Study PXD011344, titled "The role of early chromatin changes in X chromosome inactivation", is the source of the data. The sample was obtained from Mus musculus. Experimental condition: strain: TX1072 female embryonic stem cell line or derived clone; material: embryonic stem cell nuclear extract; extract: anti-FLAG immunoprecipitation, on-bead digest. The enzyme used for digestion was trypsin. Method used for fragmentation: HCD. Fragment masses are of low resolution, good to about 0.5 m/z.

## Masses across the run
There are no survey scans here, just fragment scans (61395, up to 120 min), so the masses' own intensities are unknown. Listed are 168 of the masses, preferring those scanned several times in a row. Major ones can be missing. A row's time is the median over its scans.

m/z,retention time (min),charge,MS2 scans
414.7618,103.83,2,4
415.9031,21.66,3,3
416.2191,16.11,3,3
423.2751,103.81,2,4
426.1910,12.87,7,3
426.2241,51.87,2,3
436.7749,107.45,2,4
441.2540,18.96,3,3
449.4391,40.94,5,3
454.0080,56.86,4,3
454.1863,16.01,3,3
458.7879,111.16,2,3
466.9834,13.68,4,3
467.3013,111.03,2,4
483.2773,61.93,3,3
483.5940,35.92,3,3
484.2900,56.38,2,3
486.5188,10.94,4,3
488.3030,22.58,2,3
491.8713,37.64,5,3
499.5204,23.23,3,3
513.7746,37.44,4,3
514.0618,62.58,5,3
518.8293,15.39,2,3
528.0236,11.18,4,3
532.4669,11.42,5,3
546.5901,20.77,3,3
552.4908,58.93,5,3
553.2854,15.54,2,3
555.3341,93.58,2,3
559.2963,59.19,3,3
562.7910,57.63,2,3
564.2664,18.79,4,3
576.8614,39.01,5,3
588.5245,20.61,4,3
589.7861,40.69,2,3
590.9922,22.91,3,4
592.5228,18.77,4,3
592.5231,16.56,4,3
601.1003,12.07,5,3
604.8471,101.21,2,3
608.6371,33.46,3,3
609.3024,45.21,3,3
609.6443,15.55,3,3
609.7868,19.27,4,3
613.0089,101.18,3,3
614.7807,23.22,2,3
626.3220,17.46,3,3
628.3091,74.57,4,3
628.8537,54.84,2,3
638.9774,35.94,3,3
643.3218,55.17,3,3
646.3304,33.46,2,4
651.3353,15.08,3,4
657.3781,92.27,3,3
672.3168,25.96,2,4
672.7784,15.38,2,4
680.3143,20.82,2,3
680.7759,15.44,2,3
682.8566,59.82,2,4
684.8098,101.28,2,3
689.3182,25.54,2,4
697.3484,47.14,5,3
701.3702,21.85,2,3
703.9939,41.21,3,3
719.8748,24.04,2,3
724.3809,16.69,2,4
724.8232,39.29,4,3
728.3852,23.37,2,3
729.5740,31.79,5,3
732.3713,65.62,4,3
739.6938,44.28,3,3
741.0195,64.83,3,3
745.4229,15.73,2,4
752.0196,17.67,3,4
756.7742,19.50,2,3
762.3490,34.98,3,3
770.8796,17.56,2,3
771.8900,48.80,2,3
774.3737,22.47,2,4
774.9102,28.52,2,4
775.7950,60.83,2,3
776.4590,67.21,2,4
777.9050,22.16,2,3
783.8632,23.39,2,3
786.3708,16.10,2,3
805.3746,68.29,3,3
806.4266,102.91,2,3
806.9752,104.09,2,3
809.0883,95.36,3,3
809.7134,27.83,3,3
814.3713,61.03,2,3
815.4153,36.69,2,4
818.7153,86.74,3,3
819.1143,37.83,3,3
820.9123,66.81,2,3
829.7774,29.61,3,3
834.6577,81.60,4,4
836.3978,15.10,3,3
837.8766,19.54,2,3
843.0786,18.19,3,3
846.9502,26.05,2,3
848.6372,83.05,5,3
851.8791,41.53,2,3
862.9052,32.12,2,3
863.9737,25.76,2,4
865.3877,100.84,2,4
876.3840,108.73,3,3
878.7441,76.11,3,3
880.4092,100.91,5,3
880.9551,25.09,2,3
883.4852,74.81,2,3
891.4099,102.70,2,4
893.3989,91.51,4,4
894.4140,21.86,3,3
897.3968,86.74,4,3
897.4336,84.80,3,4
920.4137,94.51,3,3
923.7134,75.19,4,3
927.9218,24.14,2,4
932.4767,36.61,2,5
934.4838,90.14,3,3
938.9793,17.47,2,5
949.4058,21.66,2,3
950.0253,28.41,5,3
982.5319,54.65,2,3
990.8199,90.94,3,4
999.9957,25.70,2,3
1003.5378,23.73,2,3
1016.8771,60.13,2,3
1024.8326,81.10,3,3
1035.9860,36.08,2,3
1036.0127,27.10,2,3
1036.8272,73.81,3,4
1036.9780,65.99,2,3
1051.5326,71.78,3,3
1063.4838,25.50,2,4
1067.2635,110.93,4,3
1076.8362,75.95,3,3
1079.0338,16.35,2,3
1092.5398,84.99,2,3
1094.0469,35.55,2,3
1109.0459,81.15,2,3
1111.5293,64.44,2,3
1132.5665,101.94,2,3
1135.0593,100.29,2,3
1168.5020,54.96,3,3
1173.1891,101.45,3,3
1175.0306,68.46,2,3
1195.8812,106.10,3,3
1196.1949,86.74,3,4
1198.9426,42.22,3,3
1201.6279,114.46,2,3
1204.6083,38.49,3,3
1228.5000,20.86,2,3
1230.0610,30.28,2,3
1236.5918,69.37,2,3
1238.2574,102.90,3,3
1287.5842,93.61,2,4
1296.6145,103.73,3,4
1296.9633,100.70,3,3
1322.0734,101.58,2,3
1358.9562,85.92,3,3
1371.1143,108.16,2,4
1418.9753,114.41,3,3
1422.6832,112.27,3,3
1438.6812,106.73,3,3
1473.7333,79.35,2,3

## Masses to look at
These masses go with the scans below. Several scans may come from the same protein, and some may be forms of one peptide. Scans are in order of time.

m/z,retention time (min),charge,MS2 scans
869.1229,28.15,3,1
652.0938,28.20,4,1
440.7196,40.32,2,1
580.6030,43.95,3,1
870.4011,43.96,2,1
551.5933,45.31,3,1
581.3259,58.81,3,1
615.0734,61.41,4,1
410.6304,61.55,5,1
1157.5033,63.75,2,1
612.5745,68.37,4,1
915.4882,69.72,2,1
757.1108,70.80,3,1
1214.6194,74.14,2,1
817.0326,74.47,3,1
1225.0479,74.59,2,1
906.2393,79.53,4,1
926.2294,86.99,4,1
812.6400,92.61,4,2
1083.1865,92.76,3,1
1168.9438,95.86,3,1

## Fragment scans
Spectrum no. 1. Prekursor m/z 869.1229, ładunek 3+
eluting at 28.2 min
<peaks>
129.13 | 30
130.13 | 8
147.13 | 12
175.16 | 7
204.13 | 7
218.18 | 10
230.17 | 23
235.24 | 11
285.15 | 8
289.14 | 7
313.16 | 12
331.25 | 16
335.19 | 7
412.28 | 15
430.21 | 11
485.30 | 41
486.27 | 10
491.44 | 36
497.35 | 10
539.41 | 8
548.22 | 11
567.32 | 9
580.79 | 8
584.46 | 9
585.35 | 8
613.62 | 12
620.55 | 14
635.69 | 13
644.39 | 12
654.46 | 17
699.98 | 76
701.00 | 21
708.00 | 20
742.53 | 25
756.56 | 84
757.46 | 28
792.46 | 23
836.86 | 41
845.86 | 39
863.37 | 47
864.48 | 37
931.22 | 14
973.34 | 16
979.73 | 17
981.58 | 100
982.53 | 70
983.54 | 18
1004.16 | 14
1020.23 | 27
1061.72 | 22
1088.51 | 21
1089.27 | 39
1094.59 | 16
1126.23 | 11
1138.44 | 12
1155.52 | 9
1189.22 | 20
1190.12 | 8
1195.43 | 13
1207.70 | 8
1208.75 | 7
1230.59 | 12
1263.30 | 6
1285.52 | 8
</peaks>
Proposed sequence: TQTVHSTYSHQQLIPHVYPVAAK
Match probability: 99%
Ion assignments: [(129.13, "y1-H2O"), (147.13, "y1"), (218.18, "y2"), (230.17, "b2"), (289.14, "y3"), (313.16, "b3-H2O"), (331.25, "b3"), (412.28, "b4-H2O"), (430.21, "b4"), (485.30, "y5"), (486.27, "y5 13C"), (491.44, "y9^2+"), (539.41, "a5"), (567.32, "b5"), (620.55, "b16^3+"), (635.69, "b11^2+"), (654.46, "b6"), (699.98, "b12^2+"), (708.00, "b18^3+"), (756.56, "b13^2+"), (863.37, "p-H2O^3+"), (979.73, "b17^2+"), (981.58, "y9"), (982.53, "y9 13C"), (1020.23, "y18^2+"), (1088.51, "y19^2+"), (1094.59, "y10"), (1138.44, "y20^2+"), (1207.70, "y11"), (1208.75, "y11 13C"), (1230.59, "b22^2+")]

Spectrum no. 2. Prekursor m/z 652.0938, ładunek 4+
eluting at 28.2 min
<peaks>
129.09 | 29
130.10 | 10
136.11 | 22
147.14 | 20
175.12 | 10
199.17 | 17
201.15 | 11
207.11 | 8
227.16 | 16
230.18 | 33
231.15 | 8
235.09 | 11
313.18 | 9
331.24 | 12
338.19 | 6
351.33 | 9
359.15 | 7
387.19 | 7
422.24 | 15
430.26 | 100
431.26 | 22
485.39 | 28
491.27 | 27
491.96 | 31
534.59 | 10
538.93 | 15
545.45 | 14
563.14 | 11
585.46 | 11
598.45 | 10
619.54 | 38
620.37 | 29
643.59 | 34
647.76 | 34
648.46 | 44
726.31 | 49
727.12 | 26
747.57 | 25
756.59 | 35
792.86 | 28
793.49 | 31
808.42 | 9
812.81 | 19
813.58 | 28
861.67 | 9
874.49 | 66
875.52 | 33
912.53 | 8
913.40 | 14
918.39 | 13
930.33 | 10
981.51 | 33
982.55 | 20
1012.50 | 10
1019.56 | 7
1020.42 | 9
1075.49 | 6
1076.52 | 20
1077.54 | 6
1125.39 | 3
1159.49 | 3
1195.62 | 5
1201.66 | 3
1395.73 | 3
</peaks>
The same neutral mass as scan 1, in a different charge state and at about the same time. Recurring here: scan 1's b3, b4, b13^2+, y1, y5, y9, y9^2+ and y18^2+.
Proposed sequence: TQTVHSTYSHQQLIPHVYPVAAK
Match probability: 99%
Ion assignments: [(129.09, "y1-H2O"), (136.11, "immonium Y"), (147.14, "y1"), (201.15, "y2-NH3"), (230.18, "b2"), (313.18, "b3-H2O"), (331.24, "b3"), (430.26, "b4"), (431.26, "b4 13C"), (485.39, "y5"), (491.27, "y9^2+"), (534.59, "y14^3+"), (647.76, "p-H2O^4+"), (648.46, "y6"), (726.31, "y19^3+"), (747.57, "y7 or b13-H2O^2+"), (756.59, "b13^2+"), (812.81, "b14^2+"), (861.67, "b15^2+"), (918.39, "b8"), (930.33, "b16^2+"), (981.51, "y9"), (982.55, "y9 13C"), (1020.42, "y18^2+"), (1159.49, "b20^2+")]

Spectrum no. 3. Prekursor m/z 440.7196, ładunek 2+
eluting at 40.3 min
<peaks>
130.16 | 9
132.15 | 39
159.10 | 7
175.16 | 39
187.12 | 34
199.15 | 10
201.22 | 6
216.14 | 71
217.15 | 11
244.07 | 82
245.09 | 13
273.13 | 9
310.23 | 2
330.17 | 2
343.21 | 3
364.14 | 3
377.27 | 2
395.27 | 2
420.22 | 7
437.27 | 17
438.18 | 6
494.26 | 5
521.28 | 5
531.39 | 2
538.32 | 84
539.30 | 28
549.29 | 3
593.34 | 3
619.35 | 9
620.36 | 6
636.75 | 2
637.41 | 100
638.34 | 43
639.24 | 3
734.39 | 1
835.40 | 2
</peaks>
Proposed sequence: GWVTFDR
Match probability: 75%
Ion assignments: [(159.10, "immonium W"), (175.16, "y1"), (216.14, "a2"), (244.07, "b2"), (273.13, "y2-NH3"), (343.21, "b3"), (420.22, "y3-NH3"), (437.27, "y3"), (438.18, "y3 13C"), (521.28, "y4-NH3"), (538.32, "y4"), (539.30, "y4 13C"), (619.35, "y5-H2O"), (637.41, "y5"), (638.34, "y5 13C")]

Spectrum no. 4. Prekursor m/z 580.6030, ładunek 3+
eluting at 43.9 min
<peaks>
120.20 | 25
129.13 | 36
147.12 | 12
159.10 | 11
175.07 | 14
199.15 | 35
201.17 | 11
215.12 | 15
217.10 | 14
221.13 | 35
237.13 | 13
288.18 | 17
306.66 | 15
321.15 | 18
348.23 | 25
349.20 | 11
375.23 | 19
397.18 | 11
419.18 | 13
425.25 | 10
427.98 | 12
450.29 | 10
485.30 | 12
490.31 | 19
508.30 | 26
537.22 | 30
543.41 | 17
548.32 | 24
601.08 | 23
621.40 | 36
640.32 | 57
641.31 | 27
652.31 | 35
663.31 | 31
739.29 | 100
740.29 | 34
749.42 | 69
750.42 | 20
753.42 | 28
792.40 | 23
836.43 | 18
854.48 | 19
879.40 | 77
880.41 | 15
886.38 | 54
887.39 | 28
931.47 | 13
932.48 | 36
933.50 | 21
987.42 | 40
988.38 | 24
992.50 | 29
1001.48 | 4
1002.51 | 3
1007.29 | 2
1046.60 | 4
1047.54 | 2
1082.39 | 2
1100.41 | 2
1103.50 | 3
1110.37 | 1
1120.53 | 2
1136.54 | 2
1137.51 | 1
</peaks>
Proposed sequence: SKGYGFITFSDSECAK
Match probability: 99%
Ion assignments: [(120.20, "immonium F"), (129.13, "y1-H2O"), (147.12, "y1"), (199.15, "b2-NH3"), (201.17, "y2-NH3"), (321.15, "y3"), (427.98, "b8^2+"), (450.29, "y4"), (485.30, "y9-H2O^2+"), (537.22, "y5"), (640.32, "b6"), (641.31, "b6 13C"), (652.31, "y6"), (739.29, "y7"), (740.29, "y7 13C"), (753.42, "b7"), (836.43, "b8-H2O"), (854.48, "b8"), (886.38, "y8"), (887.39, "y8 13C"), (987.42, "y9"), (988.38, "y9 13C"), (1001.48, "b9"), (1002.51, "b9 13C"), (1100.41, "y10")]

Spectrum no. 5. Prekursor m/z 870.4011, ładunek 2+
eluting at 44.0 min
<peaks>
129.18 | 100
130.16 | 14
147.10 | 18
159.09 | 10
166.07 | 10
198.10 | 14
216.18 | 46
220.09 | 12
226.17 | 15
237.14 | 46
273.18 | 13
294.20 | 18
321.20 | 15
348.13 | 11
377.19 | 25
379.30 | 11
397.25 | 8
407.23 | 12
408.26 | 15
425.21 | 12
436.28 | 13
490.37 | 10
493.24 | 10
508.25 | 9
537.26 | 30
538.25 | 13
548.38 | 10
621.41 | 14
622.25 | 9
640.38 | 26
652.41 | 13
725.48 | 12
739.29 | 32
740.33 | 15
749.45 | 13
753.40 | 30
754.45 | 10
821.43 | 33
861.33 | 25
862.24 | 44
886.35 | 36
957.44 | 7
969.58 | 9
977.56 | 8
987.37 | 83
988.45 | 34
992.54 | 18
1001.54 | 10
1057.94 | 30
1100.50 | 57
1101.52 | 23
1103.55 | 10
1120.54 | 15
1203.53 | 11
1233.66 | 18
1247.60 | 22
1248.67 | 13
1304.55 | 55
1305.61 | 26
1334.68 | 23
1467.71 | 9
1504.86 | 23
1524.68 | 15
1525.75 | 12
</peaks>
Same neutral mass as scan 4, at another charge and at about the same time. Shared peaks include that scan's y1, y3, y5, y6, y7, y8, y9 and y10.
Proposed sequence: SKGYGFITFSDSECAK
Match probability: 99%
Ion assignments: [(129.18, "y1-H2O"), (147.10, "y1"), (198.10, "b2-H2O"), (216.18, "b2"), (273.18, "b3"), (321.20, "y3"), (408.26, "a4"), (436.28, "b4"), (493.24, "b5"), (537.26, "y5"), (538.25, "y5 13C"), (640.38, "b6"), (652.41, "y6"), (725.48, "a7 or y13-H2O^2+"), (739.29, "y7"), (740.33, "y7 13C"), (753.40, "b7"), (754.45, "b7 13C"), (861.33, "p-H2O^2+"), (862.24, "p-NH3^2+"), (886.35, "y8"), (987.37, "y9"), (988.45, "y9 13C"), (1001.54, "b9"), (1100.50, "y10"), (1101.52, "y10 13C"), (1203.53, "b11"), (1247.60, "y11"), (1248.67, "y11 13C"), (1304.55, "y12"), (1305.61, "y12 13C"), (1467.71, "y13"), (1524.68, "y14"), (1525.75, "y14 13C")]

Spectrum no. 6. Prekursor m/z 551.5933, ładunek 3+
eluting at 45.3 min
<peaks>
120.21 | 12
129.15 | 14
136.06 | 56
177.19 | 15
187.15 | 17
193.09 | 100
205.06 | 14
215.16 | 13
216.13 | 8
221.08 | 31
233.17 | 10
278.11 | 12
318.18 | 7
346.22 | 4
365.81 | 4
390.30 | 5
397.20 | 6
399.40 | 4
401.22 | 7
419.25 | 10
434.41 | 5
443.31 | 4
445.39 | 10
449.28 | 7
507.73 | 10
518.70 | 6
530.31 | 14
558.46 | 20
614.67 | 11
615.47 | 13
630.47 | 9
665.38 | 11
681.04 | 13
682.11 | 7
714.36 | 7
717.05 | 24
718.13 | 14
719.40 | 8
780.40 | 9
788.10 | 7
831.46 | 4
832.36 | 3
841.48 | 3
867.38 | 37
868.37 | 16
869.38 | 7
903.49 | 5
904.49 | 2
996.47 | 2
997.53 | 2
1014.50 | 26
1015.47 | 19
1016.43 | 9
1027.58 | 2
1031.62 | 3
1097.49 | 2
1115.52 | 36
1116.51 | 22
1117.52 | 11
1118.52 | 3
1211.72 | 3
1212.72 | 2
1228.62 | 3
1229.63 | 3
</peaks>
Proposed sequence: GYGFITFSDSECAKK
Match probability: 99%
Ion assignments: [(120.21, "immonium F"), (129.15, "y1-H2O"), (136.06, "immonium Y"), (193.09, "a2"), (221.08, "b2"), (278.11, "b3"), (346.22, "y3"), (397.20, "a4"), (434.41, "y8^2+"), (449.28, "y4"), (507.73, "y9^2+"), (558.46, "y10^2+"), (614.67, "y11^2+"), (665.38, "y6"), (681.04, "b13-H2O^2+"), (717.05, "y13^2+"), (780.40, "y7"), (867.38, "y8"), (868.37, "y8 13C"), (996.47, "y9-H2O"), (1014.50, "y9"), (1015.47, "y9 13C"), (1097.49, "y10-H2O"), (1115.52, "y10"), (1116.51, "y10 13C"), (1228.62, "y11")]

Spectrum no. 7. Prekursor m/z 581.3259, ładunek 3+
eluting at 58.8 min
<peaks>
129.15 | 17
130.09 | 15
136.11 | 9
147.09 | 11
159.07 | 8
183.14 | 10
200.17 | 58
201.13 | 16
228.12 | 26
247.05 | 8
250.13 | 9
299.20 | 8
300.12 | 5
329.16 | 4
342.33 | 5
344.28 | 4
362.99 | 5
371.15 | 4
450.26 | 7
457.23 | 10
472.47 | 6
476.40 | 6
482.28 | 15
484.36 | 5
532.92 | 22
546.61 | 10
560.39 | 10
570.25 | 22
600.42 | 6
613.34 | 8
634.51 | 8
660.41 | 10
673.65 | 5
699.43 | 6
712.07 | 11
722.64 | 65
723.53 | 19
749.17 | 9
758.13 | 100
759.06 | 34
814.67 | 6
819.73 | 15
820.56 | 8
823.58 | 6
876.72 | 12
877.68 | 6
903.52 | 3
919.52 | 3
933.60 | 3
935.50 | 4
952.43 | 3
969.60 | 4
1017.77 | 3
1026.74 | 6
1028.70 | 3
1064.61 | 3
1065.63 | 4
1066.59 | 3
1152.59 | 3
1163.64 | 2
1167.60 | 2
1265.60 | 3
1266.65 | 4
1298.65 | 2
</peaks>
Proposed sequence: NIAPNISRAEIISLCK
Match probability: 99%
Ion assignments: [(129.15, "y1-H2O"), (147.09, "y1"), (200.17, "a2"), (228.12, "b2"), (250.13, "y2"), (299.20, "b3"), (450.26, "y4"), (482.28, "y13^3+ or a5"), (560.39, "y10^2+"), (722.64, "y13^2+"), (749.17, "y14-H2O^2+"), (758.13, "y14^2+"), (814.67, "y15^2+"), (876.72, "y8"), (877.68, "y8 13C"), (919.52, "b9-H2O")]

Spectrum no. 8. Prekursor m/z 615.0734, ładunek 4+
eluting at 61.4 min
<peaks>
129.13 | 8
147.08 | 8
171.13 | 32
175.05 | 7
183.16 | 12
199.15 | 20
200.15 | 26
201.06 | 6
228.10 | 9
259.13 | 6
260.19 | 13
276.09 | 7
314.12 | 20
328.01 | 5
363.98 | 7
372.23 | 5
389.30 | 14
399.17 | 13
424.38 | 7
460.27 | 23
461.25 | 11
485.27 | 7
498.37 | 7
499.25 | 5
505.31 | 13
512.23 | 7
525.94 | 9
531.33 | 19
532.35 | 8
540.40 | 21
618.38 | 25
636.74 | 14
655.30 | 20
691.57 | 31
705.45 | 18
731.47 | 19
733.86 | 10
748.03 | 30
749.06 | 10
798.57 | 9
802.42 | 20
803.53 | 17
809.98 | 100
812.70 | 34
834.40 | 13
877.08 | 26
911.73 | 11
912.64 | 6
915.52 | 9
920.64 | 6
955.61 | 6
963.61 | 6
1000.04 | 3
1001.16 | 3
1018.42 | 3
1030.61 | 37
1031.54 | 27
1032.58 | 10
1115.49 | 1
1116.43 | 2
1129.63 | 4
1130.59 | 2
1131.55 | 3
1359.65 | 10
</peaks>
Proposed sequence: QRAELEELRQQLEESSAALTR
Match probability: 98%
Ion assignments: [(175.05, "y1"), (259.13, "y2-NH3"), (276.09, "y2"), (372.23, "y3-NH3"), (389.30, "y3"), (460.27, "y4"), (485.27, "b4"), (531.33, "y5"), (532.35, "y5 13C"), (618.38, "y6"), (691.57, "b11^2+"), (705.45, "y7"), (748.03, "b12^2+"), (812.70, "b13^2+"), (834.40, "y8"), (877.08, "b14^2+"), (920.64, "b15^2+"), (963.61, "y9")]

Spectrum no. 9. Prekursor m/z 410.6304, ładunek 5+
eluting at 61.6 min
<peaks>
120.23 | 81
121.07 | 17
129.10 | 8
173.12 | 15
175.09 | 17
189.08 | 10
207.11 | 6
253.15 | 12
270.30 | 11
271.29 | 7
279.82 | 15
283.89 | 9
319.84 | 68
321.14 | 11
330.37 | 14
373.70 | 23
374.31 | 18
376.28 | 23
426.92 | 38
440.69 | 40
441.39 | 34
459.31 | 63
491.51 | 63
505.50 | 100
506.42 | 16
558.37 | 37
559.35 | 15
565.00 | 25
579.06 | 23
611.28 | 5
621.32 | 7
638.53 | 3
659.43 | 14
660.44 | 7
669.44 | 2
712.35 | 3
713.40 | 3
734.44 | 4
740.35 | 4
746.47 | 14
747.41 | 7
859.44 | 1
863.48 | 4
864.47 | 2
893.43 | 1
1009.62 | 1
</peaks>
Proposed sequence: IRPRDLEEFFSTVGKVR
Match probability: 99%
Ion assignments: [(120.23, "immonium F"), (175.09, "y1"), (253.15, "b2-NH3"), (270.30, "b2"), (279.82, "y5^2+"), (319.84, "b5^2+"), (330.37, "y6^2+"), (373.70, "y7^2+"), (376.28, "b6^2+"), (440.69, "b7^2+"), (459.31, "y4"), (505.50, "b8^2+"), (558.37, "y5"), (559.35, "y5 13C"), (579.06, "b9^2+"), (621.32, "b5-NH3"), (638.53, "b5"), (659.43, "y6"), (660.44, "y6 13C"), (734.44, "b6-NH3"), (746.47, "y7"), (747.41, "y7 13C"), (863.48, "b7-NH3"), (864.47, "b7-NH3 13C"), (893.43, "y8"), (1009.62, "b8")]

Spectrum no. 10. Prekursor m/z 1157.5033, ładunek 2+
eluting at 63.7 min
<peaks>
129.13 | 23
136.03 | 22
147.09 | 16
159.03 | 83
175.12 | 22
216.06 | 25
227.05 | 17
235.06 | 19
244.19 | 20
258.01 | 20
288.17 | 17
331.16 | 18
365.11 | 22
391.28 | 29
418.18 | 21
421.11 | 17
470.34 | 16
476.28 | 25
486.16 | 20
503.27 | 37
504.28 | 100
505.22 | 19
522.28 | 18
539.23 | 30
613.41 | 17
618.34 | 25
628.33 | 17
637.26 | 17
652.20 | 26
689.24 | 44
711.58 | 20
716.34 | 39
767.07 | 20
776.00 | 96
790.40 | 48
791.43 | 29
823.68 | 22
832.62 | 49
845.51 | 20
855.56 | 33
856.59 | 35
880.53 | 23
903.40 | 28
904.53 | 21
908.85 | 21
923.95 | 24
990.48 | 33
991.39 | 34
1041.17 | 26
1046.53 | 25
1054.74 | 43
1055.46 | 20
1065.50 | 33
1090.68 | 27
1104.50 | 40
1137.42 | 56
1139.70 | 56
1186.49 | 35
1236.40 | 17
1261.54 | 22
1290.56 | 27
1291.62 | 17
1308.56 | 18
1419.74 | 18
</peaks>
Proposed sequence: YAWTDEEEDANSLTADNLEK
Match probability: 99%
Ion assignments: [(129.13, "y1-H2O"), (147.09, "y1"), (159.03, "immonium W"), (235.06, "b2"), (258.01, "y2-H2O"), (421.11, "b3"), (486.16, "y4-NH3"), (503.27, "y4"), (504.28, "b4-H2O"), (505.22, "b4-H2O 13C"), (522.28, "b4"), (618.34, "y5"), (637.26, "b5"), (689.24, "y6"), (790.40, "y7"), (791.43, "y7 13C"), (903.40, "y8"), (990.48, "y9"), (1104.50, "y10"), (1290.56, "y12"), (1291.62, "y12 13C"), (1419.74, "y13")]

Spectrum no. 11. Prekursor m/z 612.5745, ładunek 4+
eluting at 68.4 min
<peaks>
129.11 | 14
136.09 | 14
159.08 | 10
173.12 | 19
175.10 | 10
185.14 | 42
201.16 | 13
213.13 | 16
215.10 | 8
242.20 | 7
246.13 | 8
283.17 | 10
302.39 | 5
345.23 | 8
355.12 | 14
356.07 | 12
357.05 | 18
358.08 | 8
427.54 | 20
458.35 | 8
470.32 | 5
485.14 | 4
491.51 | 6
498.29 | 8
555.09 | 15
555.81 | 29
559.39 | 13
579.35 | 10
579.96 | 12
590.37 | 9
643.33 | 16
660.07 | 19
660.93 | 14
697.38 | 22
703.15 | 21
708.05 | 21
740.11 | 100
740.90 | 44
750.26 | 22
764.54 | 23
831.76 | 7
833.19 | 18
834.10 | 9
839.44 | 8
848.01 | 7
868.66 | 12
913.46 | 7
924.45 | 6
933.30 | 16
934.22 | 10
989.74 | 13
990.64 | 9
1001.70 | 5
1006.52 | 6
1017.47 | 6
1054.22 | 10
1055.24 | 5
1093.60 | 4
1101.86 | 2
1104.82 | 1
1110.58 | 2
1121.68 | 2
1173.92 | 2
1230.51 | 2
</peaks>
Proposed sequence: VLQEIEAHIEGMEDLQAPLRR
Match probability: 99%
Ion assignments: [(175.10, "y1"), (185.14, "a2"), (213.13, "b2"), (427.54, "y7^2+"), (470.32, "b4"), (555.81, "y14^3+"), (579.35, "y15^3+"), (643.33, "y11^2+"), (660.07, "y17^3+"), (703.15, "y18^3+"), (708.05, "y12^2+"), (740.11, "b13^2+ or y6"), (764.54, "y13^2+"), (833.19, "y14^2+"), (868.66, "y15^2+"), (933.30, "y16^2+"), (989.74, "y17^2+"), (1054.22, "y18^2+")]

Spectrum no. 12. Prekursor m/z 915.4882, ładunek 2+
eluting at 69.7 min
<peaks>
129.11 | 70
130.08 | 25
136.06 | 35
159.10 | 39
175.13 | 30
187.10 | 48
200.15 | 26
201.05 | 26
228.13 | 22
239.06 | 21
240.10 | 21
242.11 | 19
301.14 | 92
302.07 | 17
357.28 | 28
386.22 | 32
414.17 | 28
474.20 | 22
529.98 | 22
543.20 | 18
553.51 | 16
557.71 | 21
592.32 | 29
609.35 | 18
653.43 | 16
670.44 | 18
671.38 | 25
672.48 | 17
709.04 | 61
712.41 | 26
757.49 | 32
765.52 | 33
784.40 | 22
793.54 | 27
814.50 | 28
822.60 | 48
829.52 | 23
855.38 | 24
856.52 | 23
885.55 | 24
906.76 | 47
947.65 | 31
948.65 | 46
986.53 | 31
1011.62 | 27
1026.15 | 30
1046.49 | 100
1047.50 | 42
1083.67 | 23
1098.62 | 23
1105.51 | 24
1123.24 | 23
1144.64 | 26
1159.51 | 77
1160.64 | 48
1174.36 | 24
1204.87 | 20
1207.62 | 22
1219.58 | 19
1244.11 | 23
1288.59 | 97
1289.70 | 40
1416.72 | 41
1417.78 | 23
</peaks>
Proposed sequence: SVNIKEICWNLQNIR
Match probability: 99%
Ion assignments: [(175.13, "y1"), (187.10, "b2"), (301.14, "b3"), (386.22, "a4"), (414.17, "b4"), (653.43, "b6-H2O"), (671.38, "b6"), (709.04, "y11^2+"), (757.49, "y6"), (765.52, "y12^2+"), (784.40, "b7"), (822.60, "y13^2+"), (906.76, "p-H2O^2+"), (1046.49, "y8"), (1047.50, "y8 13C"), (1159.51, "y9"), (1160.64, "y9 13C"), (1288.59, "y10"), (1289.70, "y10 13C"), (1416.72, "y11"), (1417.78, "y11 13C")]

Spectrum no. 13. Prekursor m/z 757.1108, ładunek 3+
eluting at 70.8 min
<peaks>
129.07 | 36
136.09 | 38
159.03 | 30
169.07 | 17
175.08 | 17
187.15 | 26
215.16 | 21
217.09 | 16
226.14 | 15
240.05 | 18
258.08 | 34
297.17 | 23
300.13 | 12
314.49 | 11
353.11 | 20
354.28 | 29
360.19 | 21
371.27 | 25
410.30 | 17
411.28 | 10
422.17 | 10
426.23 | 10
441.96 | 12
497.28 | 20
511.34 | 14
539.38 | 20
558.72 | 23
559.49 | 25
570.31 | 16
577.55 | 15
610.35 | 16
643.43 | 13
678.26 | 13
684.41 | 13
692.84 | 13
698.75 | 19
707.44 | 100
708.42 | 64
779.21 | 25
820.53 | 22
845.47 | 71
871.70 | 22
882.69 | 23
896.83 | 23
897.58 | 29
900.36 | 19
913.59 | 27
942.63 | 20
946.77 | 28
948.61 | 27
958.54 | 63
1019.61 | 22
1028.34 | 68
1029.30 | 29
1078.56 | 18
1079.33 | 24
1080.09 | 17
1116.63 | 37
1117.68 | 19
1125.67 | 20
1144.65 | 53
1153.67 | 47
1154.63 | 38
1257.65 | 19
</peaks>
Proposed sequence: ITYVVRPGPGLPAGALPLAGPPR
Match probability: 99%
Ion assignments: [(136.09, "immonium Y"), (175.08, "y1"), (187.15, "a2"), (215.16, "b2"), (354.28, "y7^2+"), (360.19, "b3-H2O"), (426.23, "y4"), (497.28, "y5"), (558.72, "y12^2+"), (577.55, "b11^2+"), (610.35, "y6"), (692.84, "y15^2+"), (707.44, "y7"), (820.53, "y8"), (913.59, "b19-H2O^2+"), (946.77, "y20^2+"), (948.61, "y10"), (1019.61, "y11"), (1028.34, "y21^2+"), (1078.56, "y22^2+"), (1116.63, "y12"), (1117.68, "y12 13C"), (1153.67, "b11"), (1154.63, "b11 13C")]

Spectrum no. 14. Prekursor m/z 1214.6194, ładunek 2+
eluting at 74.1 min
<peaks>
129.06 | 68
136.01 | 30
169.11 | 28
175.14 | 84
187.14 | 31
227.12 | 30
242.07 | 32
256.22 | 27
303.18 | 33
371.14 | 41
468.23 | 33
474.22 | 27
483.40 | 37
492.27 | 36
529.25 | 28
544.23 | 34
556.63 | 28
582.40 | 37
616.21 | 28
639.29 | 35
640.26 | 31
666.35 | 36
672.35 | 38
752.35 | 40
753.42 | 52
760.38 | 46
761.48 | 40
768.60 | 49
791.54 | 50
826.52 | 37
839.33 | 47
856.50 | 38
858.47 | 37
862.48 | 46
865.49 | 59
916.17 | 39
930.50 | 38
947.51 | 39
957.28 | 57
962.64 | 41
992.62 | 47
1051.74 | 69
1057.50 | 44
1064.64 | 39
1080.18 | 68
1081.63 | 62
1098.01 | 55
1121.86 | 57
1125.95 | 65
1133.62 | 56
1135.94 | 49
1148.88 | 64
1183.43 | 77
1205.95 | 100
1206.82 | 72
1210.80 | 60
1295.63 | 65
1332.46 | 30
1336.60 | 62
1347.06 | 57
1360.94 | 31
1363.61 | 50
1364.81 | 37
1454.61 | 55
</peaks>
Proposed sequence: SFKEFLLSLDDSVDETEAVKR
Match probability: 99%
Ion assignments: [(175.14, "y1"), (303.18, "y2"), (474.22, "b4-H2O"), (492.27, "b4"), (616.21, "y11-H2O^2+ or y11-NH3^2+"), (639.29, "b5"), (752.35, "b6"), (865.49, "b7"), (947.51, "y8"), (1133.62, "y10"), (1205.95, "p-H2O^2+"), (1295.63, "b11"), (1363.61, "y12")]

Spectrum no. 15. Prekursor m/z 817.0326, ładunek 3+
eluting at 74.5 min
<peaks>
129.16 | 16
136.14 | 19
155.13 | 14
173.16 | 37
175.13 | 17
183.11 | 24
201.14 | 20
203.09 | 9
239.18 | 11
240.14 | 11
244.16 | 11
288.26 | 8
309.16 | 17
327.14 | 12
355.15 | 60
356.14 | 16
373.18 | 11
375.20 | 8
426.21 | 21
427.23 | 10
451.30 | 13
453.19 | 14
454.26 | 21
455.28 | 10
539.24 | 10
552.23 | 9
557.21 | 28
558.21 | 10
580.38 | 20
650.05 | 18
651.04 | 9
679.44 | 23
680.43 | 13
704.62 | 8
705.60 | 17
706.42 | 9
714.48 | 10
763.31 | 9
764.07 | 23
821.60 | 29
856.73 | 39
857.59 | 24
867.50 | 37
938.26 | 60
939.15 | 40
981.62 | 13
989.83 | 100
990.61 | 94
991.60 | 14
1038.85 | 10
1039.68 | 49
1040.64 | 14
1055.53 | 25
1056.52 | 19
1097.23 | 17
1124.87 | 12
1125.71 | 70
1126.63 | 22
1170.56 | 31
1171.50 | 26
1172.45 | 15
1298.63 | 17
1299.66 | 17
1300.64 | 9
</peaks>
Proposed sequence: EAGDVCYADVQKDGMGMVEYLR
Match probability: 99%
Ion assignments: [(136.14, "immonium Y"), (173.16, "a2"), (175.13, "y1"), (183.11, "b2-H2O"), (201.14, "b2"), (240.14, "b3-H2O"), (288.26, "y2"), (355.15, "b4-H2O"), (356.14, "b4-H2O 13C"), (373.18, "b4"), (451.30, "y3"), (454.26, "b5-H2O"), (557.21, "b6-H2O"), (558.21, "b6-H2O 13C"), (580.38, "y4"), (650.05, "y11^2+"), (679.44, "y5"), (680.43, "y5 13C"), (763.31, "y13^2+"), (856.73, "y15^2+"), (867.50, "y7"), (938.26, "y16^2+"), (989.83, "y17^2+"), (1055.53, "y9"), (1056.52, "y9 13C"), (1170.56, "y10"), (1171.50, "y10 13C"), (1298.63, "y11"), (1299.66, "y11 13C")]

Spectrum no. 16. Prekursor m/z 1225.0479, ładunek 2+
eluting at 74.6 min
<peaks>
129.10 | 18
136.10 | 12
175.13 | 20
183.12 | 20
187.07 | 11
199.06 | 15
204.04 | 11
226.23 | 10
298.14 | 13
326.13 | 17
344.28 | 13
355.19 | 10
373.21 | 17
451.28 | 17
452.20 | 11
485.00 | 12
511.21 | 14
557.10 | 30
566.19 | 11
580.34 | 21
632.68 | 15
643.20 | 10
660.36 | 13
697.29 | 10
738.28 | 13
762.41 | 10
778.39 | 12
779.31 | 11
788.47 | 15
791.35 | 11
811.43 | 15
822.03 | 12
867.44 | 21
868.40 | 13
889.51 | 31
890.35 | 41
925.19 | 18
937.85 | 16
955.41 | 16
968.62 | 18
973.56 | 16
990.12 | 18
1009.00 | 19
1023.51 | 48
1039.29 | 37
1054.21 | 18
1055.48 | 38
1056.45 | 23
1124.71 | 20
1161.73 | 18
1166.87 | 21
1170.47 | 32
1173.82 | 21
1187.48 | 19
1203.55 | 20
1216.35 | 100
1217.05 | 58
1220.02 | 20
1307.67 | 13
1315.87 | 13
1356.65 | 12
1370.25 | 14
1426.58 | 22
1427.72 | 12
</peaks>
Same neutral mass as scan 15, in a different charge state and at about the same time. Recurring here: that scan's b4, y1, y3, y4, y7, y9, y10 and y16^2+.
Proposed sequence: EAGDVCYADVQKDGMGMVEYLR
Match probability: 99%
Ion assignments: [(136.10, "immonium Y"), (175.13, "y1"), (183.12, "b2-H2O"), (355.19, "b4-H2O"), (373.21, "b4"), (451.28, "y3"), (557.10, "b6-H2O"), (580.34, "y4"), (738.28, "b7"), (791.35, "b8-H2O"), (867.44, "y7"), (868.40, "y7 13C"), (937.85, "y16^2+"), (1023.51, "b10"), (1039.29, "y18^2+"), (1055.48, "y9"), (1056.45, "y9 13C"), (1170.47, "y10"), (1216.35, "p-H2O^2+"), (1426.58, "y12"), (1427.72, "y12 13C")]

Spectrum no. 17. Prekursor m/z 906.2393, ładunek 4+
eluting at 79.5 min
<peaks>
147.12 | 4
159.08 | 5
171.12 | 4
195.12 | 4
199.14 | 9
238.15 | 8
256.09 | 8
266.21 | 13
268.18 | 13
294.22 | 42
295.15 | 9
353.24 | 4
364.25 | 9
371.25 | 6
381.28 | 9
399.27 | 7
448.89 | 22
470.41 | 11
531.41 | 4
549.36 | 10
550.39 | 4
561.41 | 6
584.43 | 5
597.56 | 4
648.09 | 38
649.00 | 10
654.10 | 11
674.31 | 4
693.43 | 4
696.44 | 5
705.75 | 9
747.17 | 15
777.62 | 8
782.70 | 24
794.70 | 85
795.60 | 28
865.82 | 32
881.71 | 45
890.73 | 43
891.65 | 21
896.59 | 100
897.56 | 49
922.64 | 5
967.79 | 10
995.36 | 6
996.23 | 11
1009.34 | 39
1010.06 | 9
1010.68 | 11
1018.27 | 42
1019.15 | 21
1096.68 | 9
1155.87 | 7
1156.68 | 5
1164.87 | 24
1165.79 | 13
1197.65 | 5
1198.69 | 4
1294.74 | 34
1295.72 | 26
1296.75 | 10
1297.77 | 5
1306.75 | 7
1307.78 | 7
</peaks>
Proposed sequence: LIHTLDDRTQLWASEPGTPPVPTSLPSQNPILK
Match probability: 99%
Ion assignments: [(147.12, "y1"), (159.08, "immonium W"), (199.14, "a2"), (364.25, "b3"), (448.89, "y8^2+"), (470.41, "y4"), (584.43, "y5"), (597.56, "b10^2+"), (648.09, "y12^2+"), (654.10, "b11^2+"), (693.43, "b6"), (747.17, "b12^2+"), (782.70, "b13^2+"), (794.70, "y15^2+"), (890.73, "b15^2+"), (896.59, "y8"), (897.56, "y8 13C"), (967.79, "b17^2+"), (1009.34, "y9 or b18-H2O^2+"), (1018.27, "b18^2+"), (1096.68, "y10"), (1155.87, "b21-H2O^2+"), (1164.87, "b21^2+"), (1197.65, "y11"), (1198.69, "y11 13C"), (1294.74, "y12"), (1295.72, "y12 13C"), (1306.75, "b11"), (1307.78, "b11 13C")]

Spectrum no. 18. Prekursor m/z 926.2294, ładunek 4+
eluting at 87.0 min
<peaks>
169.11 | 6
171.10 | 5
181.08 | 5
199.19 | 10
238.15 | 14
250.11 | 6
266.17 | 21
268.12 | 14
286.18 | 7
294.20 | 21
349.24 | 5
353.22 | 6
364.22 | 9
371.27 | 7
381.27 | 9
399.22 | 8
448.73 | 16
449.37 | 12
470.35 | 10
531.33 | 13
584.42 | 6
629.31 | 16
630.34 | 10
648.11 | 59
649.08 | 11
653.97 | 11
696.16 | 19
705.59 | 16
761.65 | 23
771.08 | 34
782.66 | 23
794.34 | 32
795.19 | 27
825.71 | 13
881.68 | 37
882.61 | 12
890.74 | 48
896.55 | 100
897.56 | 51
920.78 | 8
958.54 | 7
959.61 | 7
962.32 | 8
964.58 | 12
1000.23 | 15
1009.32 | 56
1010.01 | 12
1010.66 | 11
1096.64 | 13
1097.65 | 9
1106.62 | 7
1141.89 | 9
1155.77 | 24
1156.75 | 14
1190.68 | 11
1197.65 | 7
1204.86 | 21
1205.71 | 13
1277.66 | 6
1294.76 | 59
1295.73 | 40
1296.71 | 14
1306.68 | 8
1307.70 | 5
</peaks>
Compared with scan 17, this peptide measures about 79.96 Da heavier. The peaks in common include scan 17's y5, y8, y8^2+, y10, y11, y12, y12^2+ and y15^2+. Shifted by that mass, divided by the ion's charge: that scan's b21^2+ to 1204.86.
Proposed sequence: LIHTLDDRTQLWASEPGT(+79.97)PPVPTSLPSQNPILK
Match probability: 65%
Competing matches: LIHTLDDRTQLWAS(+79.97)EPGTPPVPTSLPSQNPILK, 25%
The peaks do not settle the modification site.
Ion assignments for the first candidate: [(199.19, "a2"), (364.22, "b3"), (448.73, "y8^2+"), (470.35, "y4"), (584.42, "y5"), (648.11, "y12^2+"), (653.97, "b11^2+"), (782.66, "b13^2+"), (794.34, "y15^2+"), (890.74, "b15^2+"), (896.55, "y8"), (897.56, "y8 13C"), (958.54, "b17-H2O^2+"), (962.32, "y18^2+"), (964.58, "b8"), (1009.32, "b18-H3PO4^2+ or y9"), (1096.64, "y10"), (1097.65, "y10 13C"), (1197.65, "y11"), (1204.86, "b21^2+"), (1277.66, "y12-NH3"), (1294.76, "y12"), (1295.73, "y12 13C"), (1306.68, "b11"), (1307.70, "b11 13C")]

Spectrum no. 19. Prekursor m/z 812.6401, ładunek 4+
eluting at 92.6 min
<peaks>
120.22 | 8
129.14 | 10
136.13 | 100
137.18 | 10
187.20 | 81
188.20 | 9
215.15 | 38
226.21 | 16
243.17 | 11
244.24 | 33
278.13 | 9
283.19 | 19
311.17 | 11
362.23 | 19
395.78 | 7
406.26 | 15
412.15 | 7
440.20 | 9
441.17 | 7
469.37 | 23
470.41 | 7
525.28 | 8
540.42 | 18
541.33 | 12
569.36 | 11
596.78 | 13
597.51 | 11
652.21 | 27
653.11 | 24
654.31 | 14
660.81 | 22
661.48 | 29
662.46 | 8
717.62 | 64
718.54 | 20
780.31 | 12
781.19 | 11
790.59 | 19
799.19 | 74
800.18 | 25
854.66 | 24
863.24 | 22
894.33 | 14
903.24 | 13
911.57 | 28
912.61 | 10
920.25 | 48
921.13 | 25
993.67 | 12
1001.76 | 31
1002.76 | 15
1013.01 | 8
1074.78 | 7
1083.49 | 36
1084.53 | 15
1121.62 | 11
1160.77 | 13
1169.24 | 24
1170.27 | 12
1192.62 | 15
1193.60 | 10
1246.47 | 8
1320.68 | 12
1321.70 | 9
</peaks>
Proposed sequence: TIFYEEQGDYYNQYIQACLDHLAPKPK
Match probability: 99%
Ion assignments: [(120.22, "immonium F"), (129.14, "y1-H2O"), (136.13, "immonium Y"), (187.20, "a2"), (215.15, "b2"), (226.21, "y2-H2O"), (244.24, "y2"), (362.23, "b3"), (395.78, "y7^2+"), (469.37, "y4"), (470.41, "y4 13C"), (525.28, "b4"), (540.42, "y5"), (717.62, "y13^2+"), (790.59, "y7"), (799.19, "y14^2+"), (863.24, "y15^2+"), (920.25, "y16^2+"), (1001.76, "y17^2+"), (1083.49, "b9"), (1084.53, "b9 13C"), (1121.62, "y10"), (1169.24, "y20^2+"), (1192.62, "y11"), (1193.60, "y11 13C"), (1246.47, "b10"), (1320.68, "y12"), (1321.70, "y12 13C")]

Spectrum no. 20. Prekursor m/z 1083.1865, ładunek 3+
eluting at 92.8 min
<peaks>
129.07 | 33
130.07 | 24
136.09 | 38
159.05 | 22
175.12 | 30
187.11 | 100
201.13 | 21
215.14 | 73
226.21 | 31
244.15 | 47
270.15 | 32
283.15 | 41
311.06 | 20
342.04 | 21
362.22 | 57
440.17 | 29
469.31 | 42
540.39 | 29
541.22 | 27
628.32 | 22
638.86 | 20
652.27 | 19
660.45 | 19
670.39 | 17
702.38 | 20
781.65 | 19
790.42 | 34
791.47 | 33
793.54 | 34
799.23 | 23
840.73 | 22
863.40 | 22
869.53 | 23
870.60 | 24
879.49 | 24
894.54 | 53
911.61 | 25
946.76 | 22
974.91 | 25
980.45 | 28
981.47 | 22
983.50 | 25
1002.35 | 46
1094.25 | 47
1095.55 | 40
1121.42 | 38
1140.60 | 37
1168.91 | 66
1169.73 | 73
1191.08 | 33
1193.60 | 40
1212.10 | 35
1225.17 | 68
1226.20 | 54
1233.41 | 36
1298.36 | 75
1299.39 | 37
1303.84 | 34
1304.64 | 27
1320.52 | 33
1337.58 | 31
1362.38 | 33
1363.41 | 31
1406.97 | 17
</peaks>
Same neutral mass as scan 19, at another charge and at about the same time. The peaks in common include scan 19's b3, y2, y4, y5, y7, y14^2+, y15^2+ and y20^2+.
Proposed sequence: TIFYEEQGDYYNQYIQACLDHLAPKPK
Match probability: 99%
Ion assignments: [(129.07, "y1-H2O"), (136.09, "immonium Y"), (187.11, "a2"), (215.14, "b2"), (244.15, "y2"), (362.22, "b3"), (469.31, "y4"), (540.39, "y5"), (790.42, "y7"), (799.23, "y14^2+"), (863.40, "y15^2+"), (1002.35, "b25^3+"), (1140.60, "y19^2+"), (1168.91, "y20^2+"), (1233.41, "y21^2+"), (1362.38, "y23^2+")]

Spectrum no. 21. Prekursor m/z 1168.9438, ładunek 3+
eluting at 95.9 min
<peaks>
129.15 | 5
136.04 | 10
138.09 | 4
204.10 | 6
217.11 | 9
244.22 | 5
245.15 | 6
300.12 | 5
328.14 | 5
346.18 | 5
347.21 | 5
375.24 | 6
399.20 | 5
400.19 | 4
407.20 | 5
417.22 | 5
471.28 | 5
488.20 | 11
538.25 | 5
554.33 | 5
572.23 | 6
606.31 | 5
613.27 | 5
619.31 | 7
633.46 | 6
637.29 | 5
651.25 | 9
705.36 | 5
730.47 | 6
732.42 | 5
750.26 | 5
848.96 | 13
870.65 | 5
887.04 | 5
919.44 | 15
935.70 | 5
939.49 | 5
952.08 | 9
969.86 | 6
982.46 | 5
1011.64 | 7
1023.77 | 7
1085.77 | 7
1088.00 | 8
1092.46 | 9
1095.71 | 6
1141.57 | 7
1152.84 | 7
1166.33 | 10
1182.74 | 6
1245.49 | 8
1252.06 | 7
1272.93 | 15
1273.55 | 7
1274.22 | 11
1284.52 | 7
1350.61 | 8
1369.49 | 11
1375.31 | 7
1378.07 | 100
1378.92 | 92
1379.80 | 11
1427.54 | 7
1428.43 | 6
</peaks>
Proposed sequence: MITAAYVPLPTYHNLFPDSMTATQLLVPSRR via the M+1 peak
Match probability: 75%
Competing matches: MITAAYVPLPTYHN(+0.98)LFPDSMTATQLLVPSRR, 5%; MITAAYVPLPTYHNLFPDSMTATQ(+0.98)LLVPSRR, 5%
Ion assignments for the first candidate: [(136.04, "immonium Y"), (217.11, "a2"), (245.15, "b2"), (328.14, "b3-H2O"), (346.18, "b3"), (399.20, "b4-H2O"), (417.22, "b4"), (488.20, "b5"), (651.25, "b6"), (732.42, "b7-H2O"), (750.26, "b7"), (848.96, "y22^3+"), (952.08, "y25^3+"), (1092.46, "y19^2+"), (1182.74, "b21^2+"), (1272.93, "y22^2+"), (1378.07, "y24^2+"), (1427.54, "y25^2+")]

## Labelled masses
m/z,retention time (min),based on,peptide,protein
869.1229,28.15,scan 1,TQTVHSTYSHQQLIPHVYPVAAK,Ltbp1
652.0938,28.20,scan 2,TQTVHSTYSHQQLIPHVYPVAAK,Ltbp1
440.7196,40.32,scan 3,GWVTFDR (uncertain),"Srrt, if the peptide is right"
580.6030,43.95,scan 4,SKGYGFITFSDSECAK,Rbm39
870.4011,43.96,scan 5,SKGYGFITFSDSECAK,Rbm39
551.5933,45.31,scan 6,GYGFITFSDSECAKK,Rbm39
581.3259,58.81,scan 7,NIAPNISRAEIISLCK,Srrt
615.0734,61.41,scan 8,QRAELEELRQQLEESSAALTR,Cep131
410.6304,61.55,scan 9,IRPRDLEEFFSTVGKVR,Rbm39
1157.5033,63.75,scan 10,YAWTDEEEDANSLTADNLEK,Cep131
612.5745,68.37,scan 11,VLQEIEAHIEGMEDLQAPLRR,Arhgef17
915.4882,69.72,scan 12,SVNIKEICWNLQNIR,Srrt
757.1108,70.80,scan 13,ITYVVRPGPGLPAGALPLAGPPR,Ltbp1
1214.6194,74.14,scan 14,SFKEFLLSLDDSVDETEAVKR,Srrt
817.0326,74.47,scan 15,EAGDVCYADVQKDGMGMVEYLR,Srsf9
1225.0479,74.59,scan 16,EAGDVCYADVQKDGMGMVEYLR,Srsf9
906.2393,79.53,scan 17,LIHTLDDRTQLWASEPGTPPVPTSLPSQNPILK,Srrt
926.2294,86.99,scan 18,LIHTLDDRTQLWASEPGT(+79.97)PPVPTSLPSQNPILK (site uncertain),Srrt
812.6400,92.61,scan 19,TIFYEEQGDYYNQYIQACLDHLAPKPK,Iqgap3
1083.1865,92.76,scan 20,TIFYEEQGDYYNQYIQACLDHLAPKPK,Iqgap3
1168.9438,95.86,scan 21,MITAAYVPLPTYHNLFPDSMTATQLLVPSRR via the M+1 peak (modification uncertain),Rbm39

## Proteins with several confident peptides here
- Scans 1, 2 and 13: 2 peptides of Latent-transforming growth factor beta-binding protein 1 (Ltbp1, Q8CG19). These scans cover residues 28-50 and 523-545 of its 1712 residues.
- Scans 4, 5, 6, 9 and 21: 4 peptides of RNA-binding protein 39 (Rbm39, Q8VH51). These scans cover residues 164-180, 290-306 and 500-530 of its 530 residues.
- Scans 7, 12, 14, 17 and 18: 4 peptides of Serrate RNA effector molecule homolog (Srrt, Q99MR6). These scans cover residues 151-171, 426-441, 471-485 and 526-558 of its 875 residues. Scan 3 may belong here too.
- Scans 8 and 10: 2 peptides of Centrosomal protein of 131 kDa (Cep131, Q62036). These scans cover residues 470-489 and 791-811 of its 1060 residues.